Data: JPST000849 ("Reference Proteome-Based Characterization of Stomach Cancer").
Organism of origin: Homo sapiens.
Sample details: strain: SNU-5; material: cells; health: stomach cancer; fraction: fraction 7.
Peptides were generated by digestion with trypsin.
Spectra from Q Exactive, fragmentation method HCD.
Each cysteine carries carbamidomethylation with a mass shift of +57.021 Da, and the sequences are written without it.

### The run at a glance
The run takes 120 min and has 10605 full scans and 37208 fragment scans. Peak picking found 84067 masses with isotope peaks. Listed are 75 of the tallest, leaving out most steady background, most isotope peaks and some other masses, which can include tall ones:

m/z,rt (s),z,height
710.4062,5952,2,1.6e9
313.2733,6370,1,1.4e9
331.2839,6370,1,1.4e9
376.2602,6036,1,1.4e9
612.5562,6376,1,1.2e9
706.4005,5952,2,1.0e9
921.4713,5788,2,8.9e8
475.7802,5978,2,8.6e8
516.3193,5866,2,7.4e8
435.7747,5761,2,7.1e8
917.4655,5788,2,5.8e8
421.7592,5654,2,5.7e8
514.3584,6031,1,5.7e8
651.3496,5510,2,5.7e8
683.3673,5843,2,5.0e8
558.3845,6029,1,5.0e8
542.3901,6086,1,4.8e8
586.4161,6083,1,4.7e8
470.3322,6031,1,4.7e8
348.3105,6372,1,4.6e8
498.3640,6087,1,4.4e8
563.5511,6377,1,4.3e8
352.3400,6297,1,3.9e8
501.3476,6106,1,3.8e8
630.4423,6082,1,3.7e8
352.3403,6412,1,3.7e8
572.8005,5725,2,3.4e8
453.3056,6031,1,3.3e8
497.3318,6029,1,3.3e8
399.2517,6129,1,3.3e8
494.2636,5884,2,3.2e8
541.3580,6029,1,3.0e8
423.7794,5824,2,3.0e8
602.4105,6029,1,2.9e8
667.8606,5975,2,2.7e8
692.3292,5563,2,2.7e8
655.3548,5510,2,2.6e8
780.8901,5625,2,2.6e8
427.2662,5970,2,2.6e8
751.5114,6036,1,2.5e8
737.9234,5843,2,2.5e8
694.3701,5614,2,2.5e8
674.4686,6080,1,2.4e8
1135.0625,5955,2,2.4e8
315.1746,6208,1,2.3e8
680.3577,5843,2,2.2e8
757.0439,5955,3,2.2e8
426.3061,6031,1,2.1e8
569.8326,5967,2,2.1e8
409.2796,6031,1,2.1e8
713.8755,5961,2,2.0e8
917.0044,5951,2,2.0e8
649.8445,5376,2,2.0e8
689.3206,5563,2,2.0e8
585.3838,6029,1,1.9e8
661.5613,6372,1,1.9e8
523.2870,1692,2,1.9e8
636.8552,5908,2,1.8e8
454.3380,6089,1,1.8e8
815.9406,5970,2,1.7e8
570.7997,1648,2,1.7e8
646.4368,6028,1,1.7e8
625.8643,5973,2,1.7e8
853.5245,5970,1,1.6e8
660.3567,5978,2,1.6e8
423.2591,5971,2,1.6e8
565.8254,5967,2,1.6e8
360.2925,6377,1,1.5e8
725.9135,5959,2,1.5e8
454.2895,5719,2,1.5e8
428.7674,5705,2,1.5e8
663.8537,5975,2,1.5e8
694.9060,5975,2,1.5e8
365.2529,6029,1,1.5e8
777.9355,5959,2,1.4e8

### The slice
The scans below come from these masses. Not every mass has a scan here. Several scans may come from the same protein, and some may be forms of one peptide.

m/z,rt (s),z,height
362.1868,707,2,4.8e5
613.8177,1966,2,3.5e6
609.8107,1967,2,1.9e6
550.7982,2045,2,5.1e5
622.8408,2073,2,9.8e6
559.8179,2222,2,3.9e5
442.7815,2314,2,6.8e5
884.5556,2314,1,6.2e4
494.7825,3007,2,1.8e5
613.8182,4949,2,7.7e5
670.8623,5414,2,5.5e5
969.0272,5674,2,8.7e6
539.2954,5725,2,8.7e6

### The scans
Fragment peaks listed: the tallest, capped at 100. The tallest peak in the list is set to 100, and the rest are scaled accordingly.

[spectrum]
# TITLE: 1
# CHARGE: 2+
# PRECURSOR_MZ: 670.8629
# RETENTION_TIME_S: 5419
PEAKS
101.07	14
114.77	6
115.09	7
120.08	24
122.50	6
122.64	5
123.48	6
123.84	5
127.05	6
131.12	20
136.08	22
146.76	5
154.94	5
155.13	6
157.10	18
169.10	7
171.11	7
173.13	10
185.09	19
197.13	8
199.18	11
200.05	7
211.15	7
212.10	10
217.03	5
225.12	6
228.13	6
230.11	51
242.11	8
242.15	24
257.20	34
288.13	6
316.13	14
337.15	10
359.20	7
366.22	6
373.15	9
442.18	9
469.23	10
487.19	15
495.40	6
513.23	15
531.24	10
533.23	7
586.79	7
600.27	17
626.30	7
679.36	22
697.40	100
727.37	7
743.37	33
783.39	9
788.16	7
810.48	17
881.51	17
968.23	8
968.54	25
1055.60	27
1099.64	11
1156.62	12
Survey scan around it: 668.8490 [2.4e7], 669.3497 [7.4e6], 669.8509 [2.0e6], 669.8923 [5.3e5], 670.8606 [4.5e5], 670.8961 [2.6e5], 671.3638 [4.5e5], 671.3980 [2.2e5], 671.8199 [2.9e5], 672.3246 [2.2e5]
Rank 1: SPTSSAIPLQSPR
Confidence in the match: 99%
Annotation: 101.07 = Q immonium, 157.10 = a_2, 185.09 = b_2, 359.20 = y_3, 513.23 = b_6-H2O, 531.24 = b_6, 697.40 = y_6, 810.48 = y_7, 881.51 = y_8, 968.54 = y_9, 1055.60 = y_10, 1156.62 = y_11

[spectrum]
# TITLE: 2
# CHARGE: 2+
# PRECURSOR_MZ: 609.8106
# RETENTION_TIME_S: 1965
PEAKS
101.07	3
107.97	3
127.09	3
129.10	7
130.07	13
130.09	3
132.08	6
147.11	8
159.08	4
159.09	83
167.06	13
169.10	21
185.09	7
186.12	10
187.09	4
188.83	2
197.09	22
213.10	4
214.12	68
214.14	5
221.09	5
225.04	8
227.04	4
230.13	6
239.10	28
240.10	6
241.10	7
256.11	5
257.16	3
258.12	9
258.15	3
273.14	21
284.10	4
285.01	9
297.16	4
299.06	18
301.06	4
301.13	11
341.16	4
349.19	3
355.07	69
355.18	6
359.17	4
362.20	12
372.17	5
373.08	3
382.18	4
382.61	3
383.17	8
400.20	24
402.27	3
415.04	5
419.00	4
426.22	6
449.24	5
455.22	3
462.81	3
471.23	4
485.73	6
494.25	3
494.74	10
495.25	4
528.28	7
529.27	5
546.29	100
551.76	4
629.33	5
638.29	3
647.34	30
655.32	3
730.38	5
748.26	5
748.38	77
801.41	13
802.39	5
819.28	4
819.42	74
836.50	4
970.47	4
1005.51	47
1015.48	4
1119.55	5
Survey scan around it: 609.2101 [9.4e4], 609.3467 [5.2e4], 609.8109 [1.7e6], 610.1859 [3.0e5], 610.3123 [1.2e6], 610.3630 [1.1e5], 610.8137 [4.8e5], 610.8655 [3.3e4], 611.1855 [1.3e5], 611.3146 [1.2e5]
Rank 1: VNWATTPSSQK
Confidence in the match: 99%
Annotation: 101.07 = Q immonium, 129.10 = y_1-H2O, 130.09 = y_1-NH3, 147.11 = y_1, 159.09 = W immonium, 185.09 = int PS, 186.12 = a_2, 197.09 = b_2-NH3, 214.12 = b_2, 230.13 = int WA-CO, 257.16 = y_2-H2O, 258.12 = int WA, 258.15 = y_2-NH3, 273.14 = int NW-CO, 301.13 = int NW, 341.16 = int WAT-H2O, 359.17 = int WAT, 362.20 = y_3, 372.17 = int NWA, 383.17 = b_3-NH3, 400.20 = b_3, 449.24 = y_4, 471.23 = b_4, 494.25 = y_9-H2O²⁺, 494.74 = y_9-NH3²⁺, 528.28 = y_5-H2O, 529.27 = y_5-NH3, 546.29 = y_5, 551.76 = y_10-NH3²⁺, 629.33 = y_6-H2O, 647.34 = y_6, 655.32 = b_6-H2O, 730.38 = y_7-H2O, 748.38 = y_7, 801.41 = y_8-H2O, 802.39 = y_8-NH3, 819.42 = y_8, 1005.51 = y_9, 1119.55 = y_10

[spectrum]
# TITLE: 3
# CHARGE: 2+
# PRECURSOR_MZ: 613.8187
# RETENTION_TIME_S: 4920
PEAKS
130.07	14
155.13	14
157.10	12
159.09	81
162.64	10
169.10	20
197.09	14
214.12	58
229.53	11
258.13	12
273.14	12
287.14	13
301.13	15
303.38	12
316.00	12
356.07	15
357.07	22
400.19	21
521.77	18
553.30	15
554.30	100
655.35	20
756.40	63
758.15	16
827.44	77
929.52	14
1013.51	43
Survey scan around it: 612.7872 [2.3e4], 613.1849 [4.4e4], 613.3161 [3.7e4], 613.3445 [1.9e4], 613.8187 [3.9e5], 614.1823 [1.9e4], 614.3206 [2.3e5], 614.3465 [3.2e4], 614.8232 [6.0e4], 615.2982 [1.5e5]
Compared with scan 2, this peptide measures about 8.02 Da heavier. Recurring here: that scan's b_2. Moved by the same mass: that scan's y_1 to 155.13, y_5 to 554.30, y_6 to 655.35, y_7 to 756.40, y_8 to 827.44.
Rank 1: VNWATTPSSQK[Label:13C(6)15N(2)]
Confidence in the match: 99%
Annotation: 155.13 = y_1, 159.09 = W immonium, 197.09 = b_2-NH3, 214.12 = b_2, 273.14 = int NW-CO, 301.13 = int NW, 400.19 = int PSSQ, 554.30 = y_5, 655.35 = y_6, 756.40 = y_7, 827.44 = y_8, 1013.51 = y_9

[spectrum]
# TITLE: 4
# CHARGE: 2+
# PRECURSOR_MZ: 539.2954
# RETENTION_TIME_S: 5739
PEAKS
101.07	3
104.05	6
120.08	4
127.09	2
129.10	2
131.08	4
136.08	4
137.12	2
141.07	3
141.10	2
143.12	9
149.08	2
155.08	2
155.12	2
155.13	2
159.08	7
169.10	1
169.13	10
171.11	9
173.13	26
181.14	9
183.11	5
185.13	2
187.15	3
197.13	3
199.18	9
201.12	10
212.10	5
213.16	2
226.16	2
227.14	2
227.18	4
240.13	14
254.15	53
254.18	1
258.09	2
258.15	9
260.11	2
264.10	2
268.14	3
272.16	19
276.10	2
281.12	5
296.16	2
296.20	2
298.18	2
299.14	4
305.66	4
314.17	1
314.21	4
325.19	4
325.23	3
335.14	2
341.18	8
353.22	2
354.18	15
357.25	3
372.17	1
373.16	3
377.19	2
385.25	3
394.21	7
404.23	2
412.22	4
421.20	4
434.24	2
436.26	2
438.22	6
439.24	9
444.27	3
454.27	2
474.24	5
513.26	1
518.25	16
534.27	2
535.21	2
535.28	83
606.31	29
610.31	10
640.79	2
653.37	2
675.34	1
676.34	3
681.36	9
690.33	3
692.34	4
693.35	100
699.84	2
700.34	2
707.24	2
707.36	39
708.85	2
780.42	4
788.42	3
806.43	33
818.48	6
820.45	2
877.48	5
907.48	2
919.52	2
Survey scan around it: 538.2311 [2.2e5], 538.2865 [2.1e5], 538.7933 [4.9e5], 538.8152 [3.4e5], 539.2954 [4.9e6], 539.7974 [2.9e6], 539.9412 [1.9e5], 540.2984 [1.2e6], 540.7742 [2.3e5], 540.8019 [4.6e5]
Rank 1: ASLLSAPPCR[Label:13C(6)]
Confidence in the match: 99%
Annotation: 131.08 = a_2, 141.07 = b_2-H2O, 141.10 = int AP-CO, 159.08 = b_2, 169.10 = int AP, 173.13 = int SL-CO, 181.14 = y_1, 183.11 = int SL-H2O, 199.18 = int LL-CO, 201.12 = int SL, 227.18 = int LL, 254.15 = b_3-H2O, 258.09 = int PC, 272.16 = b_3, 296.20 = int SLL-H2O, 314.21 = int SLL, 357.25 = a_4, 385.25 = b_4, 421.20 = y_3-NH3, 438.22 = y_3, 454.27 = b_5-H2O, 518.25 = y_4-NH3, 535.28 = y_4, 606.31 = y_5, 675.34 = y_6-H2O, 693.35 = y_6, 788.42 = y_7-H2O, 806.43 = y_7, 919.52 = y_8

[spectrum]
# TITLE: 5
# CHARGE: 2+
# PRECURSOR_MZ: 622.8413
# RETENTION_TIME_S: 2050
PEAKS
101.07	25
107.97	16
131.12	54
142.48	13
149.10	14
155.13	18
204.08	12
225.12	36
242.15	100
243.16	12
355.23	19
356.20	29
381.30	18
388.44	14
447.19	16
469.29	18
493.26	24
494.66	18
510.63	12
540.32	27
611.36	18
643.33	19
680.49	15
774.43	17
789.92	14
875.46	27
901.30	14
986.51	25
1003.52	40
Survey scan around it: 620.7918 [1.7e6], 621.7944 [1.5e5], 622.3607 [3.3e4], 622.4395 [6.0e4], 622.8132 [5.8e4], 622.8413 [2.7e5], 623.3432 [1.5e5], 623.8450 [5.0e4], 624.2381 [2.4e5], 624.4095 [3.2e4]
Rank 1: LQQTYAALNSK[Label:13C(6)15N(2)]
Confidence in the match: 99%
Annotation: 101.07 = Q immonium, 155.13 = y_1, 225.12 = b_2-NH3, 242.15 = b_2, 356.20 = y_3, 469.29 = y_4, 493.26 = y_9-H2O²⁺, 540.32 = y_5, 611.36 = y_6, 774.43 = y_7, 875.46 = y_8, 1003.52 = b_9

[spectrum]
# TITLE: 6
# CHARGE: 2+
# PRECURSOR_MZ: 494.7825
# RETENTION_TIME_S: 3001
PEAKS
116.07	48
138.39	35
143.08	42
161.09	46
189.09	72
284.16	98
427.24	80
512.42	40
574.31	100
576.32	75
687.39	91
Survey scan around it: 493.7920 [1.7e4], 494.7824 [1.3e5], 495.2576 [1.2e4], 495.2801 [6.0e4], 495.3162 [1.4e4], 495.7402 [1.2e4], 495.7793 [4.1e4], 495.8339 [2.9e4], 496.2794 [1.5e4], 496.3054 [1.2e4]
Rank 1: STLLFSQGK[Label:13C(6)15N(2)]
Confidence in the match: 99%
Annotation: 161.09 = a_2, 189.09 = b_2, 284.16 = b_3-H2O, 427.24 = y_4, 574.31 = y_5, 687.39 = y_6

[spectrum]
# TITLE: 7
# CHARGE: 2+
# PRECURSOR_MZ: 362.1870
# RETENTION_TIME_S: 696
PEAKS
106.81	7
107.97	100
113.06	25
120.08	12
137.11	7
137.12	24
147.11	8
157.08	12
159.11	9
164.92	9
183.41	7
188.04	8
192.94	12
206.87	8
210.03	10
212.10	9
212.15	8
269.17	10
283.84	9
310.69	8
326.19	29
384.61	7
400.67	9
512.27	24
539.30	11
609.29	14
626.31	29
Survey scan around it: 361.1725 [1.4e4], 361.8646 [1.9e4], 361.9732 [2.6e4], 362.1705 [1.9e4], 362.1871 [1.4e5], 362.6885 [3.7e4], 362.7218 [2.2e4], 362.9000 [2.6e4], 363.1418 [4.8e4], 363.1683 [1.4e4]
Rank 1: PNWGGGK[Label:13C(6)15N(2)]
Confidence in the match: 99%
Annotation: 137.12 = y_1-H2O, 212.10 = b_2, 212.15 = y_2, 269.17 = y_3, 326.19 = y_4, 512.27 = y_5, 609.29 = y_6-NH3, 626.31 = y_6

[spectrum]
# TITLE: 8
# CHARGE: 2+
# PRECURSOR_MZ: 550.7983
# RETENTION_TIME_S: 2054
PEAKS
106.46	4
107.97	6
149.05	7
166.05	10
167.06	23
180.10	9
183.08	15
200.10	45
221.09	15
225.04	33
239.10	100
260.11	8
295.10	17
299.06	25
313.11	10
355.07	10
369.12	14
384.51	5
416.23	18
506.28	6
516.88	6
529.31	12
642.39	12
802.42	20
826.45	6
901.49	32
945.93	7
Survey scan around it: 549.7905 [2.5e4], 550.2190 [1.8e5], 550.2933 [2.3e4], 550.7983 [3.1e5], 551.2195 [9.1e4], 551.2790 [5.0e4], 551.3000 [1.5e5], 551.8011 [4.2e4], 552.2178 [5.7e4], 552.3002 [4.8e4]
Rank 1: AQVCLISSSK[Label:13C(6)15N(2)]
Confidence in the match: 99%
Annotation: 183.08 = b_2-NH3, 200.10 = b_2, 416.23 = y_4, 506.28 = y_9-H2O²⁺, 529.31 = y_5, 642.39 = y_6, 802.42 = y_7, 901.49 = y_8

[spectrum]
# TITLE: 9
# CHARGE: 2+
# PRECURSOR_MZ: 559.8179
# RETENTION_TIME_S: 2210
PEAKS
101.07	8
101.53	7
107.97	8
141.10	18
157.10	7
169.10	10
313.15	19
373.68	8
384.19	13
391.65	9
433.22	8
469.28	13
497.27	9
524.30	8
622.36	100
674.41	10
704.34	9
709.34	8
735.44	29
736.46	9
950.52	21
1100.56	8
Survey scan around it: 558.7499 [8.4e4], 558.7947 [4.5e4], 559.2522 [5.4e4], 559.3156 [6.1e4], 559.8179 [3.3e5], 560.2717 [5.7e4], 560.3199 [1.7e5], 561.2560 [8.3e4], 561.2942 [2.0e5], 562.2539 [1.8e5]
Rank 1: APSQLPLSGSR[Label:13C(6)]
Confidence in the match: 80%
Other candidates: anything else (20%)
Annotation: 101.07 = Q immonium, 141.10 = a_2, 169.10 = b_2, 313.15 = int PSQ, 384.19 = b_4, 469.28 = a_5, 497.27 = b_5, 524.30 = y_10²⁺, 622.36 = y_6, 735.44 = y_7, 950.52 = y_9

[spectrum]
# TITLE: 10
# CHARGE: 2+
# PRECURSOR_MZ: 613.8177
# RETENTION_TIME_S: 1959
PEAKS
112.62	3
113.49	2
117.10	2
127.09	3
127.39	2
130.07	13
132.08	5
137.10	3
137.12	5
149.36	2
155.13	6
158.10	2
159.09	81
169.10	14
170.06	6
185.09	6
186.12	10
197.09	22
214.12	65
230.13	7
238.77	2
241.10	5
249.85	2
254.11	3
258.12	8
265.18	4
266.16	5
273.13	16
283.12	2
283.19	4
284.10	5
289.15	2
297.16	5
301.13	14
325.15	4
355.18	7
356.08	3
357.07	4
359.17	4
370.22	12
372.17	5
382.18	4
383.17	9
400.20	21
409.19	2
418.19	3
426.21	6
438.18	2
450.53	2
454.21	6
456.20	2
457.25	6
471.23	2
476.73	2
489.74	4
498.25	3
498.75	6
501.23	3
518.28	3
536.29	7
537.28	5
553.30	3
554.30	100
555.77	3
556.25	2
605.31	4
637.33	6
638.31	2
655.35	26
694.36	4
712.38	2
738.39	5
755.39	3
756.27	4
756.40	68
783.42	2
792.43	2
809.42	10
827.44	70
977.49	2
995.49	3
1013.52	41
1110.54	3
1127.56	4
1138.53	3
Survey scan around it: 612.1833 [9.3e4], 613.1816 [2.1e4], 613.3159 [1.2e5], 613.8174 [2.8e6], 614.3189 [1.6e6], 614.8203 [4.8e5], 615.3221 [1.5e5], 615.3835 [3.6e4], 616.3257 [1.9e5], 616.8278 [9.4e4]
Same precursor as scan 3, but 49 min earlier. Recurring here: that scan's b_2, y_1, y_5, y_6, y_7, y_8 and y_9.
Rank 1: VNWATTPSSQK[Label:13C(6)15N(2)]
Confidence in the match: 99%
Annotation: 137.12 = y_1-H2O, 155.13 = y_1, 159.09 = W immonium, 185.09 = int PS, 186.12 = a_2, 197.09 = b_2-NH3, 214.12 = b_2, 230.13 = int WA-CO, 258.12 = int WA, 265.18 = y_2-H2O, 266.16 = y_2-NH3, 273.13 = int NW-CO, 283.19 = y_2, 301.13 = int NW, 370.22 = y_3, 372.17 = int NWA, 383.17 = b_3-NH3, 400.20 = b_3, 454.21 = b_4-NH3, 457.25 = y_4, 498.25 = y_9-H2O²⁺, 498.75 = y_9-NH3²⁺, 536.29 = y_5-H2O, 537.28 = y_5-NH3, 554.30 = y_5, 555.77 = y_10-NH3²⁺, 605.31 = precursor-NH3²⁺, 655.35 = y_6, 738.39 = y_7-H2O, 756.40 = y_7, 809.42 = y_8-H2O, 827.44 = y_8, 1013.52 = y_9, 1127.56 = y_10

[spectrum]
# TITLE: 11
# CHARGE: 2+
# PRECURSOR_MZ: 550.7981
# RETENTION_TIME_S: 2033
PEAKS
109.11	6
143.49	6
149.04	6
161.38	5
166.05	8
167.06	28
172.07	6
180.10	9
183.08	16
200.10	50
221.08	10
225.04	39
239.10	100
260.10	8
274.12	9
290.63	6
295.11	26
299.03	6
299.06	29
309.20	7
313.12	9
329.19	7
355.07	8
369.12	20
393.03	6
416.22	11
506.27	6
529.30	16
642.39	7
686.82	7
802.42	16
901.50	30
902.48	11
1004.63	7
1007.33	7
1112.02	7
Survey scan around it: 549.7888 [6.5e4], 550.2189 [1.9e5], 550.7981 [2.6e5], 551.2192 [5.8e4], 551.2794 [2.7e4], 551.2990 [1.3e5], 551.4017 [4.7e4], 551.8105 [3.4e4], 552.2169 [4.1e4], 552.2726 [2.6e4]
The same precursor as scan 8 and at about the same time. Shared peaks include that scan's b_2, y_4, y_5, y_6 and y_7.
Rank 1: AQVCLISSSK[Label:13C(6)15N(2)]
Confidence in the match: 99%
Annotation: 183.08 = b_2-NH3, 200.10 = b_2, 329.19 = y_3, 416.22 = y_4, 506.27 = y_9-H2O²⁺, 529.30 = y_5, 642.39 = y_6, 802.42 = y_7

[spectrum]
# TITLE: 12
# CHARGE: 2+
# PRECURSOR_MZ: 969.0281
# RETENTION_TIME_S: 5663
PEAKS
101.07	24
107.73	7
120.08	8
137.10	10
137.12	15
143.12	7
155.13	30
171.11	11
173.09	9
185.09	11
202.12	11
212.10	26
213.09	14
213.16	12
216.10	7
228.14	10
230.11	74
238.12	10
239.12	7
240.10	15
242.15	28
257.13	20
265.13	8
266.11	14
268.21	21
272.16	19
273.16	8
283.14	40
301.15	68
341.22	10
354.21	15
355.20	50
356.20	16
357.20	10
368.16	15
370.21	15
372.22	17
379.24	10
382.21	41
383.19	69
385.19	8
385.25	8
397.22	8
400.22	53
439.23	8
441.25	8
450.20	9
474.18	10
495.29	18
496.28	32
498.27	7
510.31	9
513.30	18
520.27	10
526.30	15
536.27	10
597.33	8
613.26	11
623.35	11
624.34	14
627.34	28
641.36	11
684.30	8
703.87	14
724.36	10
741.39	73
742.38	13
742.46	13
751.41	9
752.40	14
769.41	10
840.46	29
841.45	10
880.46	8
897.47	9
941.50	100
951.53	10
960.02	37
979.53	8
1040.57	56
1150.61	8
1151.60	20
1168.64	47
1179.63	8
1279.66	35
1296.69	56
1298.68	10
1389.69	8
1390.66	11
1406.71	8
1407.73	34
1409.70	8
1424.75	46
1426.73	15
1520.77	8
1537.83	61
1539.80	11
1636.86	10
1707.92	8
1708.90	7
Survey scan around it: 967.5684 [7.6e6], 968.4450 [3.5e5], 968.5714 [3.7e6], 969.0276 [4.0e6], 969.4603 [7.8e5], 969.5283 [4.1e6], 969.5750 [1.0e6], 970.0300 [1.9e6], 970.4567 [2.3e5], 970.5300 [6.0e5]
Rank 1: QTAVLQQQVTVNTEELK[Label:13C(6)15N(2)]
Confidence in the match: 99%
Annotation: 101.07 = a_1, 137.12 = y_1-H2O, 143.12 = int AV-CO, 155.13 = y_1, 171.11 = int AV, 173.09 = int TA, 202.12 = a_2, 212.10 = b_2-H2O, 213.09 = b_2-NH3, 213.16 = int VL, 216.10 = int NT, 228.14 = int QV, 230.11 = b_2, 242.15 = int LQ, 257.13 = int QQ, 268.21 = y_2, 272.16 = int TAV, 273.16 = a_3, 283.14 = b_3-H2O, 301.15 = b_3, 341.22 = int VLQ, 356.20 = int QQV, 370.21 = int LQQ, 372.22 = a_4, 379.24 = y_3-H2O, 382.21 = b_4-H2O, 383.19 = b_4-NH3, 385.19 = int QQQ, 385.25 = int TAVL, 400.22 = b_4, 474.18 = int NTEE, 495.29 = b_5-H2O, 496.28 = b_5-NH3, 498.27 = int LQQQ, 513.30 = b_5, 526.30 = y_4, 623.35 = b_6-H2O, 624.34 = b_6-NH3, 627.34 = y_5, 641.36 = b_6, 703.87 = y_12-H2O²⁺, 724.36 = y_6-NH3, 741.39 = y_6, 751.41 = b_7-H2O, 752.40 = b_7-NH3, 840.46 = y_7, 880.46 = b_8-NH3, 897.47 = b_8, 941.50 = y_8, 960.02 = precursor-H2O²⁺, 979.53 = b_9-NH3, 1040.57 = y_9, 1150.61 = y_10-H2O, 1151.60 = y_10-NH3, 1168.64 = y_10, 1179.63 = b_11-NH3, 1279.66 = y_11-NH3, 1296.69 = y_11, 1407.73 = y_12-NH3, 1424.75 = y_12, 1537.83 = y_13, 1707.92 = y_15

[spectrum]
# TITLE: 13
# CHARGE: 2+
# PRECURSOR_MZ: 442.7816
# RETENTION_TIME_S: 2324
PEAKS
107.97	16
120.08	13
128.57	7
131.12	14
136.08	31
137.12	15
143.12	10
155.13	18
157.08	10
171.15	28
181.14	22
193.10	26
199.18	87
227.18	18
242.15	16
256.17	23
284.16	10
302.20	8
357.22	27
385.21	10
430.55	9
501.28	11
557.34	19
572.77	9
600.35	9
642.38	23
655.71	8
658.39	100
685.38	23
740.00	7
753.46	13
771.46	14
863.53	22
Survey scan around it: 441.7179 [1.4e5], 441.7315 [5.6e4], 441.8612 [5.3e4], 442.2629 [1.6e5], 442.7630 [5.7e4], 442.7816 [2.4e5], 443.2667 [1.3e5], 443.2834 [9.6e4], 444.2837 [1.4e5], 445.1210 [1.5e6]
Rank 1: LLTSITTK[Label:13C(6)15N(2)]
Confidence in the match: 99%
Annotation: 137.12 = y_1-H2O, 155.13 = y_1, 199.18 = a_2, 227.18 = b_2, 256.17 = y_2, 357.22 = y_3, 557.34 = y_5, 658.39 = y_6, 753.46 = y_7-H2O, 771.46 = y_7

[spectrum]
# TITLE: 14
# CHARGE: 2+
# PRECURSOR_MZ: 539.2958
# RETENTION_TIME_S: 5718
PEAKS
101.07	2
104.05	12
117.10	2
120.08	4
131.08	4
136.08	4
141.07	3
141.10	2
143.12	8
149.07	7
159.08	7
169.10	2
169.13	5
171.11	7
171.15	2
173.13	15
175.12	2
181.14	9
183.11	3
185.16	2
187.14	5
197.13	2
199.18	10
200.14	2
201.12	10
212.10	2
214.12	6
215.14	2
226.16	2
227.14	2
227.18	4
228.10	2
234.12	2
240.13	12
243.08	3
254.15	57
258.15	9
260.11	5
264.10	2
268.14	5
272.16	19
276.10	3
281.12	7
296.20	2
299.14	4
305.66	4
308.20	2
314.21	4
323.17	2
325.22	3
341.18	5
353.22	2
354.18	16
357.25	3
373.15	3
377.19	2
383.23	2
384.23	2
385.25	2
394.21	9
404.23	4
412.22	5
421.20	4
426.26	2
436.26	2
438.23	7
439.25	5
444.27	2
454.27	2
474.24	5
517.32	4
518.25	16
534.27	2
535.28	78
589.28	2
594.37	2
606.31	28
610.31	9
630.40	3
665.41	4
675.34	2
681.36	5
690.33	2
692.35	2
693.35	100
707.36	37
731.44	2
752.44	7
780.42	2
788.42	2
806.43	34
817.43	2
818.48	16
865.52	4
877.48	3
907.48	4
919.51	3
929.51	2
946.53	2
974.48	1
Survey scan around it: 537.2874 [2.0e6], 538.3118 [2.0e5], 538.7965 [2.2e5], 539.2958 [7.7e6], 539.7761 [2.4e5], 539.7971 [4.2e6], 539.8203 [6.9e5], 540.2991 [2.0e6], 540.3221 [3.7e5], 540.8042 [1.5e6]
The same precursor as scan 4 and at about the same time. The peaks in common include that scan's b_4, y_1, y_3, y_4, y_5, y_6, y_7 and y_8.
Rank 1: ASLLSAPPCR[Label:13C(6)]
Confidence in the match: 99%
Annotation: 131.08 = a_2, 141.07 = b_2-H2O, 141.10 = int AP-CO, 159.08 = b_2, 169.10 = int AP, 173.13 = int SL-CO, 181.14 = y_1, 183.11 = int SL-H2O, 199.18 = int LL-CO, 201.12 = int SL, 227.18 = int LL, 254.15 = b_3-H2O, 272.16 = b_3, 296.20 = int SLL-H2O, 314.21 = int SLL, 357.25 = a_4, 385.25 = b_4, 421.20 = y_3-NH3, 438.23 = y_3, 454.27 = b_5-H2O, 518.25 = y_4-NH3, 535.28 = y_4, 589.28 = y_5-NH3, 606.31 = y_5, 675.34 = y_6-H2O, 693.35 = y_6, 788.42 = y_7-H2O, 806.43 = y_7, 919.51 = y_8

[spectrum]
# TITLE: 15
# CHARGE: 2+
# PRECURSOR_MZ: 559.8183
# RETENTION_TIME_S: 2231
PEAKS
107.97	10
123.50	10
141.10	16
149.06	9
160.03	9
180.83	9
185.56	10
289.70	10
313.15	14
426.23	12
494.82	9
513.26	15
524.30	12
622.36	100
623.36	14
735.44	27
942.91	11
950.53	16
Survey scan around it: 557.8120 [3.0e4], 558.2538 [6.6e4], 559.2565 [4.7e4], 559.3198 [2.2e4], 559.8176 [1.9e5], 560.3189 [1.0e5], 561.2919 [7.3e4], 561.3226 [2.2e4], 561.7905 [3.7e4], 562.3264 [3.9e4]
Rank 1: APSQLPLSGSR[Label:13C(6)]
Confidence in the match: 90%
Annotation: 141.10 = a_2, 313.15 = int PSQ, 426.23 = int PSQL, 524.30 = y_10²⁺, 622.36 = y_6, 735.44 = y_7, 950.53 = y_9

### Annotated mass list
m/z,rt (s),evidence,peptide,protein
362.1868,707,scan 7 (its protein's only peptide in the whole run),PNWGGGK[Label:13C(6)15N(2)],CSRP1 (rests on one peptide)
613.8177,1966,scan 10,VNWATTPSSQK[Label:13C(6)15N(2)],TIAL1 (or a close relative)
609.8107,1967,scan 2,VNWATTPSSQK,TIAL1 (or a close relative)
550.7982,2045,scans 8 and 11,AQVCLISSSK[Label:13C(6)15N(2)],GTF3C3
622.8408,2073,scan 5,LQQTYAALNSK[Label:13C(6)15N(2)],IQGAP1
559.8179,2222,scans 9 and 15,APSQLPLSGSR[Label:13C(6)],KIFC1
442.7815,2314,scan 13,LLTSITTK[Label:13C(6)15N(2)],ANLN
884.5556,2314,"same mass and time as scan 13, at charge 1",LLTSITTK[Label:13C(6)15N(2)],ANLN
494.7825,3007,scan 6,STLLFSQGK[Label:13C(6)15N(2)],GTF3C3
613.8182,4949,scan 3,VNWATTPSSQK[Label:13C(6)15N(2)],TIAL1 (or a close relative)
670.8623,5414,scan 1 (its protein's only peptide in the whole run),SPTSSAIPLQSPR,MTUS1 (rests on one peptide)
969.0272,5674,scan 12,QTAVLQQQVTVNTEELK[Label:13C(6)15N(2)],KRT20 (or a close relative)
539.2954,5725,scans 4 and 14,ASLLSAPPCR[Label:13C(6)],MYOF

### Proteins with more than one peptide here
- Scans 6, 8 and 11: 2 peptides of General transcription factor 3C polypeptide 3 (GTF3C3, Q9Y5Q9). These scans cover residues 540-548 and 571-580 of its 886 residues.